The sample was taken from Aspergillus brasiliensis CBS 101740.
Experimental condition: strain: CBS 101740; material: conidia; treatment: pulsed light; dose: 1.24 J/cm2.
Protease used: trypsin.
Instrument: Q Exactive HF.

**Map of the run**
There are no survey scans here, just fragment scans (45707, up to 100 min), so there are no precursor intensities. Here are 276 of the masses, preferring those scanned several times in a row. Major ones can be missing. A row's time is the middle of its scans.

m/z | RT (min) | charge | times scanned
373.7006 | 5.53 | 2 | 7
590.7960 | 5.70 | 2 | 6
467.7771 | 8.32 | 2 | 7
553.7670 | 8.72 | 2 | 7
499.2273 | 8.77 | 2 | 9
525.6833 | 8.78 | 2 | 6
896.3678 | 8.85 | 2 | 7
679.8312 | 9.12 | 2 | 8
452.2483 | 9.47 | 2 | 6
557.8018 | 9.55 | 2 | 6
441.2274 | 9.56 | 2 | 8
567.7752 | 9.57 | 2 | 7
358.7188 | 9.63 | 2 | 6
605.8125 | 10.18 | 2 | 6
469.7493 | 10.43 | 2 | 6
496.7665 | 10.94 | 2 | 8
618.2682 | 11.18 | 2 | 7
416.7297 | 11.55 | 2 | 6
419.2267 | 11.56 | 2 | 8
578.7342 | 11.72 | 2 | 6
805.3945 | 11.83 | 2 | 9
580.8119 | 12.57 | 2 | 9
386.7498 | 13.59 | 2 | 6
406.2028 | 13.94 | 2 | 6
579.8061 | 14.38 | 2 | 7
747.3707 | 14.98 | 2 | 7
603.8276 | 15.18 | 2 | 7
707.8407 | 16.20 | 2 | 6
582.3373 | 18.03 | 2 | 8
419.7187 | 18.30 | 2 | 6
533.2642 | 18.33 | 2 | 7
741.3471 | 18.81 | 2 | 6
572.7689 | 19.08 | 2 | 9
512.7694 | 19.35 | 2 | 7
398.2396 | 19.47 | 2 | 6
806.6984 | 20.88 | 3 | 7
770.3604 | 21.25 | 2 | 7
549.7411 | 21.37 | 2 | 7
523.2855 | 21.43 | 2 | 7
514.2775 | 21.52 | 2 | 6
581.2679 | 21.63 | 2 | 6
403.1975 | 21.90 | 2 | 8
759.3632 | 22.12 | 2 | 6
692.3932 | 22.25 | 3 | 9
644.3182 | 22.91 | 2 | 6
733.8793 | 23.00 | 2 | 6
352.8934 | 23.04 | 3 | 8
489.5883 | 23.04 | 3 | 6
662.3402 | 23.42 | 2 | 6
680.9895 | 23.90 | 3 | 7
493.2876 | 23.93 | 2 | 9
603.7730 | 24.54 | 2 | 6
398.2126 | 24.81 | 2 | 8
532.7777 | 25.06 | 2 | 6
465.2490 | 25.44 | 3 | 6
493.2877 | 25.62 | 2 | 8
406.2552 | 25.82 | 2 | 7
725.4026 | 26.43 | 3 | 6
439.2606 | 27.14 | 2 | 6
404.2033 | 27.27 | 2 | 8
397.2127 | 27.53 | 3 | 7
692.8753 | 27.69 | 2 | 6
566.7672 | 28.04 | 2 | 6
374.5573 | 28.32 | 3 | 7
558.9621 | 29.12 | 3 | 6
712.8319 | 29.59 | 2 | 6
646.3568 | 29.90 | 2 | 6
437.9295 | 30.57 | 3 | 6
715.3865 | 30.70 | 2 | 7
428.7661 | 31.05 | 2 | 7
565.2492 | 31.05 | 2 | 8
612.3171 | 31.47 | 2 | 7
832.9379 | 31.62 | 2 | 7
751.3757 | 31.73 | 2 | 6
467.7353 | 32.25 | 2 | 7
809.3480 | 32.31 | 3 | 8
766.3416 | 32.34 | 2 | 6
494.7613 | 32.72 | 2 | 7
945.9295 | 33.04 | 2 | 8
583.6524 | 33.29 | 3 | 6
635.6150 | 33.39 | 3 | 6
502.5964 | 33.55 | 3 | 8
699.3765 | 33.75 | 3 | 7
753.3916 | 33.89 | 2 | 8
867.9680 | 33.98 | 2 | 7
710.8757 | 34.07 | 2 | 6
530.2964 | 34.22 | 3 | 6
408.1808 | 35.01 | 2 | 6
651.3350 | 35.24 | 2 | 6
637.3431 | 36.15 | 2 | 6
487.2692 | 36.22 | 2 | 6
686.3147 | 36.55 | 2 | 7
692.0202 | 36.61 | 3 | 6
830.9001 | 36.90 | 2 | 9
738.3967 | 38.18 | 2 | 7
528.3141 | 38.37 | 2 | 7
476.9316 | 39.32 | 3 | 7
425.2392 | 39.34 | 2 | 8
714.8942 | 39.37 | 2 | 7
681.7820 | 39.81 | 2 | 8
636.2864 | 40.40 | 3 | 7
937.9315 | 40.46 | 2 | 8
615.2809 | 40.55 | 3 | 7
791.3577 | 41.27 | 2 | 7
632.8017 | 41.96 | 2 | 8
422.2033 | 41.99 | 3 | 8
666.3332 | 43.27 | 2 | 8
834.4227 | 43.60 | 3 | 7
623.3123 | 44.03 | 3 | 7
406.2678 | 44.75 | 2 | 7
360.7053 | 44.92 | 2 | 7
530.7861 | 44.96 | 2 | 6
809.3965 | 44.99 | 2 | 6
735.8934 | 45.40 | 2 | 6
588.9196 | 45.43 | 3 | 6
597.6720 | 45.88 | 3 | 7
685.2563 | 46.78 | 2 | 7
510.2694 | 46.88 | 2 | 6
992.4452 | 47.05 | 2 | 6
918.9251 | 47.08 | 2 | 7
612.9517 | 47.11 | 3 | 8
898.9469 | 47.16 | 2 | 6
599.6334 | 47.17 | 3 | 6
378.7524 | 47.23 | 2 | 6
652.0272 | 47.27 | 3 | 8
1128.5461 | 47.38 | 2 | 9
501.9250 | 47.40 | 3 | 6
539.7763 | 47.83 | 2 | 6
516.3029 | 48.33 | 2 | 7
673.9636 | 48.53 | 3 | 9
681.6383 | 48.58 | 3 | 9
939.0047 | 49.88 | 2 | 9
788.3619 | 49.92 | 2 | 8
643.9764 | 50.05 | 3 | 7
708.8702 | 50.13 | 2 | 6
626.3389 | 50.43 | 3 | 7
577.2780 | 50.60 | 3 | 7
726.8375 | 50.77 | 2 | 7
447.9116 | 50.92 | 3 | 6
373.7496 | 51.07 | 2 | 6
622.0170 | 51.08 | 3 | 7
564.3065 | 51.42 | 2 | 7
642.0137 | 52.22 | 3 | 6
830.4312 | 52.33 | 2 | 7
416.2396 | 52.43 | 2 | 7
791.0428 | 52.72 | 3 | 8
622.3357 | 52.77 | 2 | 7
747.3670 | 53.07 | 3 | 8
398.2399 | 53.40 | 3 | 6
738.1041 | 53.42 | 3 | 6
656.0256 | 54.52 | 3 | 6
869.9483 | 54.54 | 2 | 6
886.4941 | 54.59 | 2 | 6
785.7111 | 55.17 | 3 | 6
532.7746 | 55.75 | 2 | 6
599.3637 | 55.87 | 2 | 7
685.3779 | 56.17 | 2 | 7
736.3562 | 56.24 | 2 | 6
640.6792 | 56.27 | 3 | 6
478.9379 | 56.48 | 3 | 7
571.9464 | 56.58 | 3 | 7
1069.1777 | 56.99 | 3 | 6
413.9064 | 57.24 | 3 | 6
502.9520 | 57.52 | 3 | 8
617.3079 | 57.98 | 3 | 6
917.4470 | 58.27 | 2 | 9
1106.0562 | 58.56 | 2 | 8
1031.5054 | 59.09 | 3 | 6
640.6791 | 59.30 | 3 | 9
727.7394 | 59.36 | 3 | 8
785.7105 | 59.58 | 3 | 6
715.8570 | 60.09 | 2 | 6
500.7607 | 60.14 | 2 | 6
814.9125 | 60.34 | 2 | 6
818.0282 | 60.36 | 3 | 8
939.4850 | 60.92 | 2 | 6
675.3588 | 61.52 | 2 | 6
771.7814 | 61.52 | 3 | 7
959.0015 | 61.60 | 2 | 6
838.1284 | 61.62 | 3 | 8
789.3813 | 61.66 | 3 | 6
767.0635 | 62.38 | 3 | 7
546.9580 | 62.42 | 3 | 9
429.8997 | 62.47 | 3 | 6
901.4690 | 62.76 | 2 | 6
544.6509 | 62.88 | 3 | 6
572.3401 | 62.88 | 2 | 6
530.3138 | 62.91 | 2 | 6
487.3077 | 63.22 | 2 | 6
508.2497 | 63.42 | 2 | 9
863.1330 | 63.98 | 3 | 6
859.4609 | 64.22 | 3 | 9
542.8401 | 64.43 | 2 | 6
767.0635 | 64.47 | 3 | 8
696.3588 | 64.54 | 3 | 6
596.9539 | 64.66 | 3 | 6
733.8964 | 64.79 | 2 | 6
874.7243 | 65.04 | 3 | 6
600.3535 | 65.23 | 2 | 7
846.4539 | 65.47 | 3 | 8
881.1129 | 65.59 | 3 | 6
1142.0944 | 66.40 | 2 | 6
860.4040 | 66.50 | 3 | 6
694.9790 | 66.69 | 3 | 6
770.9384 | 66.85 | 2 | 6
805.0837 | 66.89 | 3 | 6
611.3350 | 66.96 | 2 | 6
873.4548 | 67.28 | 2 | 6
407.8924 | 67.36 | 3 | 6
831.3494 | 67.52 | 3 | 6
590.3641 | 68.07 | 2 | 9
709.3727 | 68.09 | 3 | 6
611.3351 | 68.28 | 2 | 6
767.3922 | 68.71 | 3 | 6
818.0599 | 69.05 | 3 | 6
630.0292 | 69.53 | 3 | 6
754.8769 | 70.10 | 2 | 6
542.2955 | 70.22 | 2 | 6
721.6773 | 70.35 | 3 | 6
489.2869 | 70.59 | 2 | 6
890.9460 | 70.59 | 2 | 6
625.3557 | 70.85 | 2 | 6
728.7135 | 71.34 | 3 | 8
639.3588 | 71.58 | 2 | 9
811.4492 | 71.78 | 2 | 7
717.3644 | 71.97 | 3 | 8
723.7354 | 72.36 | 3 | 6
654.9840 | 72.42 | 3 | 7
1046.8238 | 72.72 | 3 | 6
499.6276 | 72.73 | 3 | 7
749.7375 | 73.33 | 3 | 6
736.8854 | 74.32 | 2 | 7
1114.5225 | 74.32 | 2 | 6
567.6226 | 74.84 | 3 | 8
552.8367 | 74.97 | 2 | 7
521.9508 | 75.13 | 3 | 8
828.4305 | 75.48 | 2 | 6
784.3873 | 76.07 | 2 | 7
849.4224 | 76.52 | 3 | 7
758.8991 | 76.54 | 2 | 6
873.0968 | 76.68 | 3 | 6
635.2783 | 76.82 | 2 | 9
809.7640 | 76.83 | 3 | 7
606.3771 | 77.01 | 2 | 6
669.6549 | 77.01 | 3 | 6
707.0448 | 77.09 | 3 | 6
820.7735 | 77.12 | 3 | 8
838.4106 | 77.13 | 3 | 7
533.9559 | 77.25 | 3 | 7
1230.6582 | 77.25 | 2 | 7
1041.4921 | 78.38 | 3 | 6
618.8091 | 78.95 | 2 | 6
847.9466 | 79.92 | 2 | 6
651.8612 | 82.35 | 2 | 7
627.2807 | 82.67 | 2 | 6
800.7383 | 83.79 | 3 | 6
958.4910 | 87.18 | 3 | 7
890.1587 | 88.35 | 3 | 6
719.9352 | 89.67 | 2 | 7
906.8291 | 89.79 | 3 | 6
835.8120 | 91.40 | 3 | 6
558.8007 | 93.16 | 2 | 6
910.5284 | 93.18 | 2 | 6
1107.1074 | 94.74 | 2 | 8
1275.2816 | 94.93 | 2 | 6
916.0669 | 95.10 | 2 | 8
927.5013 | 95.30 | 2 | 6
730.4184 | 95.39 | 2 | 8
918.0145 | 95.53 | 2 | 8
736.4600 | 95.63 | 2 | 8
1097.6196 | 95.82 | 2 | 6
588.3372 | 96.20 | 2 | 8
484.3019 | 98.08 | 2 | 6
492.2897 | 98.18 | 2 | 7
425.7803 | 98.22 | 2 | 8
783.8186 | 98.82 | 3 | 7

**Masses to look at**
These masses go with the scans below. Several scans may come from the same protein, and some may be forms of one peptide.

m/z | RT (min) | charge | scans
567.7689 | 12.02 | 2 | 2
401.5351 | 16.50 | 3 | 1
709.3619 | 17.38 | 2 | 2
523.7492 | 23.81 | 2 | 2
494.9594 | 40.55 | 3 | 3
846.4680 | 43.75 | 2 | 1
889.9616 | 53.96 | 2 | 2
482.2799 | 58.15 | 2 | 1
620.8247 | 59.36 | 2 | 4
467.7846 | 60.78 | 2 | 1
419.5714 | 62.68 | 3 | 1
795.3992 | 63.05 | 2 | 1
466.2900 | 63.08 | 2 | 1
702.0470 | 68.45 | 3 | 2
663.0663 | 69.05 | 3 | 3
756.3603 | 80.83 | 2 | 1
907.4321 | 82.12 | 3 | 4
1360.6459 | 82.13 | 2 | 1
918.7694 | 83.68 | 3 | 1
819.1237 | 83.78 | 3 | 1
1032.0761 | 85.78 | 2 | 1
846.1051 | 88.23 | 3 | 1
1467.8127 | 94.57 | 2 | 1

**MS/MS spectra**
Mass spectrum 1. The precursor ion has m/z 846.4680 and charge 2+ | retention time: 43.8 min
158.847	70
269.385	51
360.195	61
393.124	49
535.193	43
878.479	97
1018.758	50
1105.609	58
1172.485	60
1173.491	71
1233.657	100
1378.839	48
Best hit: M[Oxidation]VLVGAGGIPHEQLVR
Reliability: fairly high, 90%
Source protein: mitochondrial processing peptidase (ASPBRDRAFT_52481, A0A1L9URW4)
Peak identities:
360.20 → b3+
878.48 → y7+
1105.61 → y10+
1233.66 → y12+

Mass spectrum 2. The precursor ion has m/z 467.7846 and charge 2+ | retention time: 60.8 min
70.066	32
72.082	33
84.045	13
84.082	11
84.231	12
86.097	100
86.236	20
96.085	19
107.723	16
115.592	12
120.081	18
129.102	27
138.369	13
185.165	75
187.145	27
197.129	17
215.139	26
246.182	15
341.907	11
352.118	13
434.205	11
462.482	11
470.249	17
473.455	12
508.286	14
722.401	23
Best hit: VITLFDVK
Reliability: fairly high, 90%
Source protein: Activator of Hsp90 ATPase AHSA1-like N-terminal domain-containing protein (ASPBRDRAFT_127190, A0A1L9UH62)
Peak identities:
72.08 → imm V
84.08 → imm K-NH3
86.10 → imm L/I
120.08 → imm F
129.10 → y1-H2O+
185.17 → a2+
187.15 → internal IT-CO
197.13 → internal IT-H2O
215.14 → internal IT
246.18 → y2+
508.29 → y4+
722.40 → y6+

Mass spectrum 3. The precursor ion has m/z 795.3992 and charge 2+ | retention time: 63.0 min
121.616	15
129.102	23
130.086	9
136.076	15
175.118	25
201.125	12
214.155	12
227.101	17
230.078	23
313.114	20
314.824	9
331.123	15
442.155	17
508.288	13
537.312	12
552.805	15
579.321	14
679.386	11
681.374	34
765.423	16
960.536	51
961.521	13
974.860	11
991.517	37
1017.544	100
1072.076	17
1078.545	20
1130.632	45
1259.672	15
Best hit: NDTELGPNAVASFVR
Reliability: high, 99%
Source protein: Proteasome subunit beta (ASPBRDRAFT_44239, A0A1L9UI24)
Peak identities:
175.12 → y1+
230.08 → b2+
313.11 → b3-H2O+
331.12 → b3+
442.16 → b4-H2O+
508.29 → y4+
579.32 → y5+
960.54 → y9+
1017.54 → y10+
1130.63 → y11+
1259.67 → y12+

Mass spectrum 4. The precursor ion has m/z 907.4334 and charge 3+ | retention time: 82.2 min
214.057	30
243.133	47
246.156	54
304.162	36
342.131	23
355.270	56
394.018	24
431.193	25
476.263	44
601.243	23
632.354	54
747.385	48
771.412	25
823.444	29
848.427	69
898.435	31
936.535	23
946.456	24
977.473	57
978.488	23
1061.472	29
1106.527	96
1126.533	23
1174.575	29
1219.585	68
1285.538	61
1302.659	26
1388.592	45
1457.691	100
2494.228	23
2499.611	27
Best hit: IENQQGVNNFDEILEETDGVMVAR
Reliability: fairly high, 90%
Source protein: Pyruvate kinase (ASPBRDRAFT_29814, A0A1L9UMT3)
Peak identities:
243.13 → b2+
246.16 → y2+
476.26 → y4+
632.35 → y6+
747.39 → y7+
848.43 → y8+
977.47 → y9+
1106.53 → y10+
1126.53 → b10-H2O+
1219.59 → y11+
1388.59 → b12+

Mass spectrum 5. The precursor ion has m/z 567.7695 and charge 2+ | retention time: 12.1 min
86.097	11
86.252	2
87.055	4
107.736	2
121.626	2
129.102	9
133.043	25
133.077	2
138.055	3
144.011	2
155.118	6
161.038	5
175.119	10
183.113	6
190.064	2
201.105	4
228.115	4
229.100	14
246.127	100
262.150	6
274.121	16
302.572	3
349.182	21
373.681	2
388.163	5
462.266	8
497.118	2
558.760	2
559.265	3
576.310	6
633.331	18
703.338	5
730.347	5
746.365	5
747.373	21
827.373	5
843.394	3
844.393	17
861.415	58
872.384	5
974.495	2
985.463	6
Best hit: C[Carbamidomethyl]LNNGNISSR
Reliability: high, 99%
Source protein: Pyruvate kinase (ASPBRDRAFT_29814, A0A1L9UMT3)
Peak identities:
86.10 → imm L/I
87.06 → imm N
133.04 → a1+
175.12 → y1+
246.13 → a2+
262.15 → y2+
274.12 → b2+
349.18 → y3+
388.16 → b3+
462.27 → y4+
558.76 → precursor-H2O++
559.27 → precursor-H2O++ 13C
576.31 → y5+
633.33 → y6+
730.35 → y7-NH3+
747.37 → y7+
844.39 → y8-NH3+
861.42 → y8+
974.50 → y9+

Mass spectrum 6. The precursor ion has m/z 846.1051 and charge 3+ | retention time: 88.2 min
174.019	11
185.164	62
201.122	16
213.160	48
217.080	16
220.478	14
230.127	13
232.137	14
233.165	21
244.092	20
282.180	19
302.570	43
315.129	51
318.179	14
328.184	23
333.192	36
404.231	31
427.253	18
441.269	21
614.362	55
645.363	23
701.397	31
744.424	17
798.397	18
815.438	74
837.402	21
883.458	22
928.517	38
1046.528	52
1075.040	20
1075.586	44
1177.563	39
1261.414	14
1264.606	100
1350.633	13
Best hit: VLVDIGFLSDEGSEFLNSPIAWK
Reliability: fairly high, 90%
Source protein: Saccharopine dehydrogenase [NADP(+), L-glutamate-forming] (ASPBRDRAFT_75673, A0A1L9UHD6)
Peak identities:
185.16 → a2+
201.12 → internal LS
213.16 → b2+
217.08 → internal SE
282.18 → internal PIA
318.18 → internal IGF
328.18 → internal LVD
333.19 → y2+
404.23 → y3+
427.25 → b4+
441.27 → internal LVDI
614.36 → y5+
701.40 → y6+
744.42 → b7+
815.44 → y7+
928.52 → y8+
1046.53 → y19-H2O++
1075.59 → y9+

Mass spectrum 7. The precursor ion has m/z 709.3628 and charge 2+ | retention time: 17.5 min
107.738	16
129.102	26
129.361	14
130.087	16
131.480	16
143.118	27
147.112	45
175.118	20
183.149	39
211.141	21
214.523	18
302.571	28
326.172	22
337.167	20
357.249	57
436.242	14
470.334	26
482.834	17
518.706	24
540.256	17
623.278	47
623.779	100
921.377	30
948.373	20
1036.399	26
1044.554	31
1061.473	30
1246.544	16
Best hit: TGNTTDDKDIPIK
Reliability: fairly high, 90%
Source protein: Pyruvate kinase (ASPBRDRAFT_29814, A0A1L9UMT3)
Peak identities:
129.10 → y1-H2O+
130.09 → y1-NH3+
147.11 → y1+
326.17 → internal DIP
357.25 → y3+
470.33 → y4+
1044.55 → y9+
1061.47 → b10+

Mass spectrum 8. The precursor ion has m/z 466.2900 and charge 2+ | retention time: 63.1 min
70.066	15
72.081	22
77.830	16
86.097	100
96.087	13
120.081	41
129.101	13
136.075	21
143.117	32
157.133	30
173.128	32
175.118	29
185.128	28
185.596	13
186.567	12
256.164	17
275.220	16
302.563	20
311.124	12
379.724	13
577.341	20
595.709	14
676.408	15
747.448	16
Best hit: ALAVAAFLR
Reliability: high, 99%
Source protein: Translocation protein SEC62 (ASPBRDRAFT_39071, A0A1L9UYC6)
Peak identities:
72.08 → imm V
86.10 → imm L/I
120.08 → imm F
157.13 → a2+
175.12 → y1+
185.13 → b2+
256.16 → b3+
577.34 → y5+
676.41 → y6+
747.45 → y7+

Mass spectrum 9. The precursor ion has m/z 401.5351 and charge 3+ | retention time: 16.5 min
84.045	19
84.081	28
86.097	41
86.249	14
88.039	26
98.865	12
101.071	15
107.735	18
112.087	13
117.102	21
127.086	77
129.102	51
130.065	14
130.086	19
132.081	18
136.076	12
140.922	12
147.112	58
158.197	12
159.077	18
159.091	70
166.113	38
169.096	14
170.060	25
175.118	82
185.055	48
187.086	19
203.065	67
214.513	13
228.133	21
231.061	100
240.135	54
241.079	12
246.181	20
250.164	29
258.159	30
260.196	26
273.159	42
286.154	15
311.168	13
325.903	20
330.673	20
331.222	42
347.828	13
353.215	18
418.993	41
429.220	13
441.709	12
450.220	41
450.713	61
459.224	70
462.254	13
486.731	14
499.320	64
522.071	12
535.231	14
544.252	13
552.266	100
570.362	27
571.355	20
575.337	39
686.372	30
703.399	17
Best hit: VWQEDVDRR
Reliability: high, 99%
Source protein: Pyruvate kinase (ASPBRDRAFT_29814, A0A1L9UMT3)
Peak identities:
84.05 → imm E-H2O
88.04 → imm D
101.07 → imm Q
112.09 → imm R-NH3
159.09 → imm W
166.11 → y2++
175.12 → y1+
258.16 → a2+
273.16 → y4++
286.15 → b2+
330.67 → y5++
331.22 → y2+
429.22 → y3-NH3+
450.22 → y7-H2O++
450.71 → y7-NH3++
459.22 → y7++
552.27 → y8++

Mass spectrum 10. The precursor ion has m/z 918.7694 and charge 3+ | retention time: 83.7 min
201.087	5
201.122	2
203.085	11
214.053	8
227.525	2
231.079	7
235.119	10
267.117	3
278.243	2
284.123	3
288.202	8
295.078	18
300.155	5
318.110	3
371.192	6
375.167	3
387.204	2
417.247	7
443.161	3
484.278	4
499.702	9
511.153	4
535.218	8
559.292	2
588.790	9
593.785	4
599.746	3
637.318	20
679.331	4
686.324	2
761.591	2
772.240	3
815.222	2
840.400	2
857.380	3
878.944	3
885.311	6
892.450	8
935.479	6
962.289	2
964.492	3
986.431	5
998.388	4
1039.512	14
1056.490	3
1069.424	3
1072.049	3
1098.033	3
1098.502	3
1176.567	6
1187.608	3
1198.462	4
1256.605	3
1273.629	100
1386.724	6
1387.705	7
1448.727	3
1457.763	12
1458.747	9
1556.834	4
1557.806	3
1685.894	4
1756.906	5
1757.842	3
Best hit: M[Oxidation]M[Oxidation]SETC[Carbamidomethyl]LLAEVAIPHFNVFDELR
Reliability: high, 99%
Source protein: Pyruvate kinase (ASPBRDRAFT_29814, A0A1L9UMT3)
Peak identities:
201.09 → internal AE
231.08 → b2-CH4SO+
235.12 → internal PH
288.20 → y2+
295.08 → b2+
300.16 → internal AEV
318.11 → b3-CH4SO+
371.19 → internal AEVA
375.17 → internal TC[Carbamidomethyl]L
387.20 → internal C[Carbamidomethyl]LL
417.25 → y3+
511.15 → b4+
588.79 → y9++
637.32 → y10++
679.33 → y5+
772.24 → b6+
878.94 → y15++
885.31 → b7+
892.45 → y7+
935.48 → y16++
998.39 → b8+
1039.51 → y8+
1069.42 → b9+
1072.05 → y18++
1176.57 → y9+
1198.46 → b10+
1256.61 → y10-NH3+
1273.63 → y10+
1386.72 → y11+
1457.76 → y12+
1556.83 → y13+
1685.89 → y14+
1756.91 → y15+

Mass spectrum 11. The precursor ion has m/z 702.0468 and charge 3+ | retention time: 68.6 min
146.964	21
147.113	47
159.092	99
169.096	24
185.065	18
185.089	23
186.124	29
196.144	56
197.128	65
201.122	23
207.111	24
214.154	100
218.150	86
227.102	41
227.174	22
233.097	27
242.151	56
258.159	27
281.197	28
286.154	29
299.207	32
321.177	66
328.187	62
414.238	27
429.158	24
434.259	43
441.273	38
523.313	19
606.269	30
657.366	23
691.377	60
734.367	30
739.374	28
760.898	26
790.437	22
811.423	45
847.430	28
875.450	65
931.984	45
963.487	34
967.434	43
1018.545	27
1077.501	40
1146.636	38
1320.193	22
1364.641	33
Best hit: QILGATSSAEKDLVWAISSK
Reliability: high, 99%
Source protein: Saccharopine dehydrogenase [NADP(+), L-glutamate-forming] (ASPBRDRAFT_75673, A0A1L9UHD6)
Peak identities:
147.11 → y1+
159.09 → imm W
201.12 → internal IS
214.15 → a2+
227.17 → internal IL
242.15 → b2+
258.16 → internal VW-CO
286.15 → internal VW
321.18 → y3+
328.19 → internal DLV
434.26 → y4+
691.38 → y6+
760.90 → y14++
790.44 → y7+
811.42 → y15++
875.45 → y17++
931.98 → y18++
1018.55 → y9+
1146.64 → y10+

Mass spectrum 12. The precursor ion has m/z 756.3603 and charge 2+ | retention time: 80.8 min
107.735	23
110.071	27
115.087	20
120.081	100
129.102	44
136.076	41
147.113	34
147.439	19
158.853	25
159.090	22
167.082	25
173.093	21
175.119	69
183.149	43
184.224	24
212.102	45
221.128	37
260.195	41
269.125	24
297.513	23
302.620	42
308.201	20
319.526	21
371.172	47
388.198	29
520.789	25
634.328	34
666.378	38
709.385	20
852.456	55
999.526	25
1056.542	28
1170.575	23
Best hit: EDPNGFWTSAFLK
Reliability: high, 99%
Source protein: Steroid 5-alpha reductase C-terminal domain-containing protein (ASPBRDRAFT_198449, A0A1L9UAY7)
Peak identities:
120.08 → imm F
129.10 → y1-H2O+
147.11 → y1+
159.09 → imm W
260.20 → y2+
269.13 → internal PNG
634.33 → y11++
666.38 → y6+
852.46 → y7+
999.53 → y8+
1056.54 → y9+
1170.58 → y10+

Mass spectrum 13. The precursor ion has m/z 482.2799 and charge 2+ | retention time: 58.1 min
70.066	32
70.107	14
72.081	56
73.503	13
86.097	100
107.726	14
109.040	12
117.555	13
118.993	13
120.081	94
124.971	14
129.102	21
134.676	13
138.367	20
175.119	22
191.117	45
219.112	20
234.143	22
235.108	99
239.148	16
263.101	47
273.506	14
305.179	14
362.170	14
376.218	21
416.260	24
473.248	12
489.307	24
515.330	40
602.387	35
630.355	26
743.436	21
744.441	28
Best hit: DFVILAASK
Reliability: high, 99%
Source protein: Proteasome subunit beta (ASPBRDRAFT_44239, A0A1L9UI24)
Peak identities:
72.08 → imm V
86.10 → imm L/I
120.08 → imm F
129.10 → y1-H2O+
234.14 → y2+
235.11 → a2+
263.10 → b2+
305.18 → y3+
362.17 → b3+
376.22 → y4+
416.26 → y8-NH3++
489.31 → y5+
602.39 → y6+

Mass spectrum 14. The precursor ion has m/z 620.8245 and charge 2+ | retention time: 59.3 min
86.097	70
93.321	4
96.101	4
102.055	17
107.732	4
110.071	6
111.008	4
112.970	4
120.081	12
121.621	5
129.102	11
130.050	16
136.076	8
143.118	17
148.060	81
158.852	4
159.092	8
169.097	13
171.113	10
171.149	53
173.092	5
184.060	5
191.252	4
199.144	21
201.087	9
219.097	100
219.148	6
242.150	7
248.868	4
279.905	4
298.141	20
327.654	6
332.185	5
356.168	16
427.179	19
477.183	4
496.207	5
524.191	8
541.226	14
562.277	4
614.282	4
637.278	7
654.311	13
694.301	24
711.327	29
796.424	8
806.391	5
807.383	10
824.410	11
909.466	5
Best hit: VVPAEENLGLAE
Reliability: fairly high, 90%
Source protein: Pyruvate kinase (ASPBRDRAFT_29814, A0A1L9UMT3)
Peak identities:
86.10 → imm L/I
102.06 → imm E
130.05 → y1-H2O+
143.12 → internal LG-CO
148.06 → y1+
169.10 → internal PA
171.11 → internal LG
171.15 → a2+
199.14 → b2+
201.09 → y2-H2O+
219.10 → y2+
242.15 → internal GLA
298.14 → internal PAE
427.18 → internal PAEE
541.23 → internal PAEEN
654.31 → internal PAEENL
909.47 → b9+

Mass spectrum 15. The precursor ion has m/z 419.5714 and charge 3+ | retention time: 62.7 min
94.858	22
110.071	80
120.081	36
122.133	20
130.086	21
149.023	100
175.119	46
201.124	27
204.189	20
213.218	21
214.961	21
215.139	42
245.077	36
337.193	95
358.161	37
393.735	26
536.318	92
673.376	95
Best hit: LEDLIHFTLR
Reliability: high, 99%
Source protein: mitochondrial processing peptidase (ASPBRDRAFT_52481, A0A1L9URW4)
Peak identities:
110.07 → imm H
120.08 → imm F
175.12 → y1+
215.14 → a2+
245.08 → internal ED
337.19 → y5++
358.16 → b3+
393.74 → y6++
536.32 → y4+
673.38 → y5+

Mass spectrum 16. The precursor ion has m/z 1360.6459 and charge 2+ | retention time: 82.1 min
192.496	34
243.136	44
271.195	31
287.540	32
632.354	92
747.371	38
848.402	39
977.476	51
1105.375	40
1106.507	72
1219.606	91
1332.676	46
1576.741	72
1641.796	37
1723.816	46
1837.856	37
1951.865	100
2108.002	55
Same neutral mass as scan 4, in a different charge state and at about the same time. Recurring here: scan 4's b2+, y6+, y7+, y9+, y10+ and y11+.
Best hit: IENQQGVNNFDEILEETDGVMVAR
Reliability: fairly high, 90%
Source protein: Pyruvate kinase (ASPBRDRAFT_29814, A0A1L9UMT3)
Peak identities:
243.14 → b2+
632.35 → y6+
747.37 → y7+
977.48 → y9+
1106.51 → y10+
1219.61 → y11+
1332.68 → y12+
1576.74 → y14+
1723.82 → y15+
1837.86 → y16+
2108.00 → y19+

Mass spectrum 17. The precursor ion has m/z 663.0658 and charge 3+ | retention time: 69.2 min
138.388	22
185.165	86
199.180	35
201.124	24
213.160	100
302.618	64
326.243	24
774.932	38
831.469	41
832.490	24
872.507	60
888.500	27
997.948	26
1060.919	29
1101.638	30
Best hit: VLLLGSGFVTKPTVEVLSK
Reliability: fairly high, 90%
Source protein: Saccharopine dehydrogenase [NADP(+), L-glutamate-forming] (ASPBRDRAFT_75673, A0A1L9UHD6)
Peak identities:
185.17 → a2+
201.12 → internal VT
213.16 → b2+
326.24 → b3+
774.93 → y15++
831.47 → y16++
872.51 → y8+
1101.64 → y10+

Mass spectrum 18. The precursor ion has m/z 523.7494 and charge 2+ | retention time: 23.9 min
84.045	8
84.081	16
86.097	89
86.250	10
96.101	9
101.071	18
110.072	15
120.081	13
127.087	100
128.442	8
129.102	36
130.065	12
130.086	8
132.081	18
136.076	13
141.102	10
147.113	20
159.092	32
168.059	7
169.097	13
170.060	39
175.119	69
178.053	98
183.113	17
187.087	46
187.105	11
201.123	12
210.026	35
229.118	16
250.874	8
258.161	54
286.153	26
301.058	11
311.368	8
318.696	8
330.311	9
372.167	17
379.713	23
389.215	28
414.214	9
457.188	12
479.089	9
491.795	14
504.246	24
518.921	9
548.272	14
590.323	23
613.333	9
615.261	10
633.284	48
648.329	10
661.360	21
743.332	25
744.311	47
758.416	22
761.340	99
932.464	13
Best hit: VWQEDVDR
Reliability: high, 99%
Source protein: Pyruvate kinase (ASPBRDRAFT_29814, A0A1L9UMT3)
Peak identities:
84.05 → imm E-H2O
101.07 → imm Q
159.09 → imm W
175.12 → y1+
258.16 → a2+
286.15 → b2+
372.17 → y6-H2O++
389.22 → y3+
414.21 → b3+
504.25 → y4+
633.28 → y5+
743.33 → y6-H2O+
744.31 → y6-NH3+
761.34 → y6+

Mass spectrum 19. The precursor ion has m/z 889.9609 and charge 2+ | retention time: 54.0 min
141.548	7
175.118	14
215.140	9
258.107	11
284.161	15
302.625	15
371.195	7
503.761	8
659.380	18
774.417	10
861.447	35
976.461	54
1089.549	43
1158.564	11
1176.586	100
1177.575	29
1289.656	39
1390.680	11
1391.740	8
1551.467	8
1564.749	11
Best hit: LTSSTLSLDSDVQSAVR
Reliability: high, 99%
Source protein: Steroid 5-alpha reductase C-terminal domain-containing protein (ASPBRDRAFT_198449, A0A1L9UAY7)
Peak identities:
175.12 → y1+
215.14 → b2+
284.16 → b3-H2O+
371.20 → b4-H2O+
659.38 → y6+
774.42 → y7+
861.45 → y8+
976.46 → y9+
1089.55 → y10+
1158.56 → y11-H2O+
1176.59 → y11+
1289.66 → y12+

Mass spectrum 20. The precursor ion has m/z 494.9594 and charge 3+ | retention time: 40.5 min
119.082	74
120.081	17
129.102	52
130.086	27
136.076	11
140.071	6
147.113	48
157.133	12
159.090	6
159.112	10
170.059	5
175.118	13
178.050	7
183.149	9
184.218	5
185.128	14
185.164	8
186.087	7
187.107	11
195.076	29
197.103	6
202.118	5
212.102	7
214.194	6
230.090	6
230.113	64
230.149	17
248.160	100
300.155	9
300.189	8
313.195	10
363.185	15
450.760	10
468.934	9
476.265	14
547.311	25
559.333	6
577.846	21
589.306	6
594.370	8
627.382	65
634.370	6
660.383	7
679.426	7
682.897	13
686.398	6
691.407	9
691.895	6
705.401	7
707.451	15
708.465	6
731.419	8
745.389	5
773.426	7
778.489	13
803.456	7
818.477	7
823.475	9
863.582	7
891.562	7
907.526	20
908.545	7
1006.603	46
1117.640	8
Best hit: TQVGRPLAIALDTK
Reliability: high, 99%
Source protein: Pyruvate kinase (ASPBRDRAFT_29814, A0A1L9UMT3)
Peak identities:
129.10 → y1-H2O+
130.09 → y1-NH3+
147.11 → y1+
157.13 → internal LA-CO
185.13 → internal LA
202.12 → a2+
212.10 → b2-H2O+
230.11 → b2+
230.15 → y2-H2O+
248.16 → y2+
300.16 → internal ALD
313.20 → internal VGR
363.19 → y3+
476.27 → y4+
547.31 → y5+
577.85 → y11++
627.38 → y12++
660.38 → y6+
682.90 → y13-NH3++
691.41 → y13++
731.42 → y7+
823.48 → b8+

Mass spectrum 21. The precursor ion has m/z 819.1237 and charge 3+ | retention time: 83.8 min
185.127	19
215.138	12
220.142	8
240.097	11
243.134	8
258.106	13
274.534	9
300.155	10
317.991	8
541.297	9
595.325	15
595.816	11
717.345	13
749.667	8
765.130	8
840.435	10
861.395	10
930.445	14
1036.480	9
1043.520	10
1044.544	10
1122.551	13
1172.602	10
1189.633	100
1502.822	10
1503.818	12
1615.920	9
Best hit: ALEQVDLAISLIPYTFHANVIK
Reliability: low, 60%
Competing matches: something unlisted (low, 40%)
Source protein: Saccharopine dehydrogenase [NADP(+), L-glutamate-forming] (ASPBRDRAFT_75673, A0A1L9UHD6), if the peptide is right
Peak identities:
185.13 → b2+
215.14 → internal LE-CO
240.10 → internal EQ-H2O
243.13 → internal LE
258.11 → internal EQ
300.16 → internal DLA
541.30 → b5+
595.33 → y10++
840.44 → b8+
1172.60 → y10-NH3+
1189.63 → y10+
1502.82 → y13+
1503.82 → y13+ 13C
1615.92 → y14+

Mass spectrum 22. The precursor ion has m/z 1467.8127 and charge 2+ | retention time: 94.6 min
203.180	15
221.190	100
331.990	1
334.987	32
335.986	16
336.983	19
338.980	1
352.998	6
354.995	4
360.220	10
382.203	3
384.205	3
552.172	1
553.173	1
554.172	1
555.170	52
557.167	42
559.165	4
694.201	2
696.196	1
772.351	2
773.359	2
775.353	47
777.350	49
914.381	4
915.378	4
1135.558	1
Best hit: unassigned

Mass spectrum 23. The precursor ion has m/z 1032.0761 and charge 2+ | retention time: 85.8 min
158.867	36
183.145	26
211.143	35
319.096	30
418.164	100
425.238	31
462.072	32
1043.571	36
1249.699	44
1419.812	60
Best hit: [Acetyl]-M[Oxidation]EVLLGITGKDFVILAASK
Reliability: low, 60%
Competing matches: something unlisted (low, 40%)
Source protein: Proteasome subunit beta (ASPBRDRAFT_44239, A0A1L9UI24), if the peptide is right
Peak identities:
319.10 → b2+
418.16 → b3+
1249.70 → y12+
1419.81 → y14+

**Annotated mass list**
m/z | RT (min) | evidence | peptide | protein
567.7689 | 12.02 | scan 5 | C[Carbamidomethyl]LNNGNISSR | Pyruvate kinase (A0A1L9UMT3)
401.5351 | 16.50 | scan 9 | VWQEDVDRR | Pyruvate kinase (A0A1L9UMT3)
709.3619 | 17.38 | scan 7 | TGNTTDDKDIPIK | Pyruvate kinase (A0A1L9UMT3)
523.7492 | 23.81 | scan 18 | VWQEDVDR | Pyruvate kinase (A0A1L9UMT3)
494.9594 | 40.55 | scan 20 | TQVGRPLAIALDTK | Pyruvate kinase (A0A1L9UMT3)
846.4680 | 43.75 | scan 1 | M[Oxidation]VLVGAGGIPHEQLVR | mitochondrial processing peptidase (A0A1L9URW4)
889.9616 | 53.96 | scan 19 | LTSSTLSLDSDVQSAVR | Steroid 5-alpha reductase C-terminal domain-containing protein (A0A1L9UAY7)
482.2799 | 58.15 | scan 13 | DFVILAASK | Proteasome subunit beta (A0A1L9UI24)
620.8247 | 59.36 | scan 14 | VVPAEENLGLAE | Pyruvate kinase (A0A1L9UMT3)
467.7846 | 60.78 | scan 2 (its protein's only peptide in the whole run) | VITLFDVK | Activator of Hsp90 ATPase AHSA1-like N-terminal domain-containing protein (A0A1L9UH62) (rests on one peptide)
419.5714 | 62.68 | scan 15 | LEDLIHFTLR | mitochondrial processing peptidase (A0A1L9URW4)
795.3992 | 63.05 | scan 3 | NDTELGPNAVASFVR | Proteasome subunit beta (A0A1L9UI24)
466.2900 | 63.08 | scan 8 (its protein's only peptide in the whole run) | ALAVAAFLR | Translocation protein SEC62 (A0A1L9UYC6) (rests on one peptide)
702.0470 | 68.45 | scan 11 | QILGATSSAEKDLVWAISSK | Saccharopine dehydrogenase [NADP(+), L-glutamate-forming] (A0A1L9UHD6)
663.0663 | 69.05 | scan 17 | VLLLGSGFVTKPTVEVLSK | Saccharopine dehydrogenase [NADP(+), L-glutamate-forming] (A0A1L9UHD6)
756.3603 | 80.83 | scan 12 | EDPNGFWTSAFLK | Steroid 5-alpha reductase C-terminal domain-containing protein (A0A1L9UAY7)
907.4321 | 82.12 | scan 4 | IENQQGVNNFDEILEETDGVMVAR | Pyruvate kinase (A0A1L9UMT3)
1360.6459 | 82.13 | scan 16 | IENQQGVNNFDEILEETDGVMVAR | Pyruvate kinase (A0A1L9UMT3)
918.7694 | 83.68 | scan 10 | M[Oxidation]M[Oxidation]SETC[Carbamidomethyl]LLAEVAIPHFNVFDELR | Pyruvate kinase (A0A1L9UMT3)
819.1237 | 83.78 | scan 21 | ALEQVDLAISLIPYTFHANVIK (uncertain) | Saccharopine dehydrogenase [NADP(+), L-glutamate-forming] (A0A1L9UHD6), if the peptide is right
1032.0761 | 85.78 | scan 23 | [Acetyl]-M[Oxidation]EVLLGITGKDFVILAASK (uncertain) | Proteasome subunit beta (A0A1L9UI24), if the peptide is right
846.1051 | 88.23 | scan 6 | VLVDIGFLSDEGSEFLNSPIAWK | Saccharopine dehydrogenase [NADP(+), L-glutamate-forming] (A0A1L9UHD6)
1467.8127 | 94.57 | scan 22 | unknown | -

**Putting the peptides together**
- Scans 1 and 15: 2 peptides of mitochondrial processing peptidase (ASPBRDRAFT_52481, A0A1L9URW4). These scans cover residues 537-552 and 679-688 of its 794 residues.
- Scans 3 and 13: 2 peptides of Proteasome subunit beta (ASPBRDRAFT_44239, A0A1L9UI24). These scans cover residues 11-19 and 71-85 of its 193 residues. Scan 23 may belong here too.
- Scans 4, 5, 7, 9, 10, 14, 16, 18 and 20: 8 peptides of Pyruvate kinase (ASPBRDRAFT_29814, A0A1L9UMT3). These scans cover residues 87-100, 106-118, 181-190, 255-278, 361-383, 469-477 and 515-526 of its 526 residues.
- Scans 6, 11 and 17: 3 peptides of Saccharopine dehydrogenase [NADP(+), L-glutamate-forming] (ASPBRDRAFT_75673, A0A1L9UHD6). These scans cover residues 8-26, 259-281 and 286-305 of its 448 residues. Scan 21 may belong here too.
- Scans 12 and 19: 2 peptides of Steroid 5-alpha reductase C-terminal domain-containing protein (ASPBRDRAFT_198449, A0A1L9UAY7). These scans cover residues 139-151 and 173-189 of its 341 residues.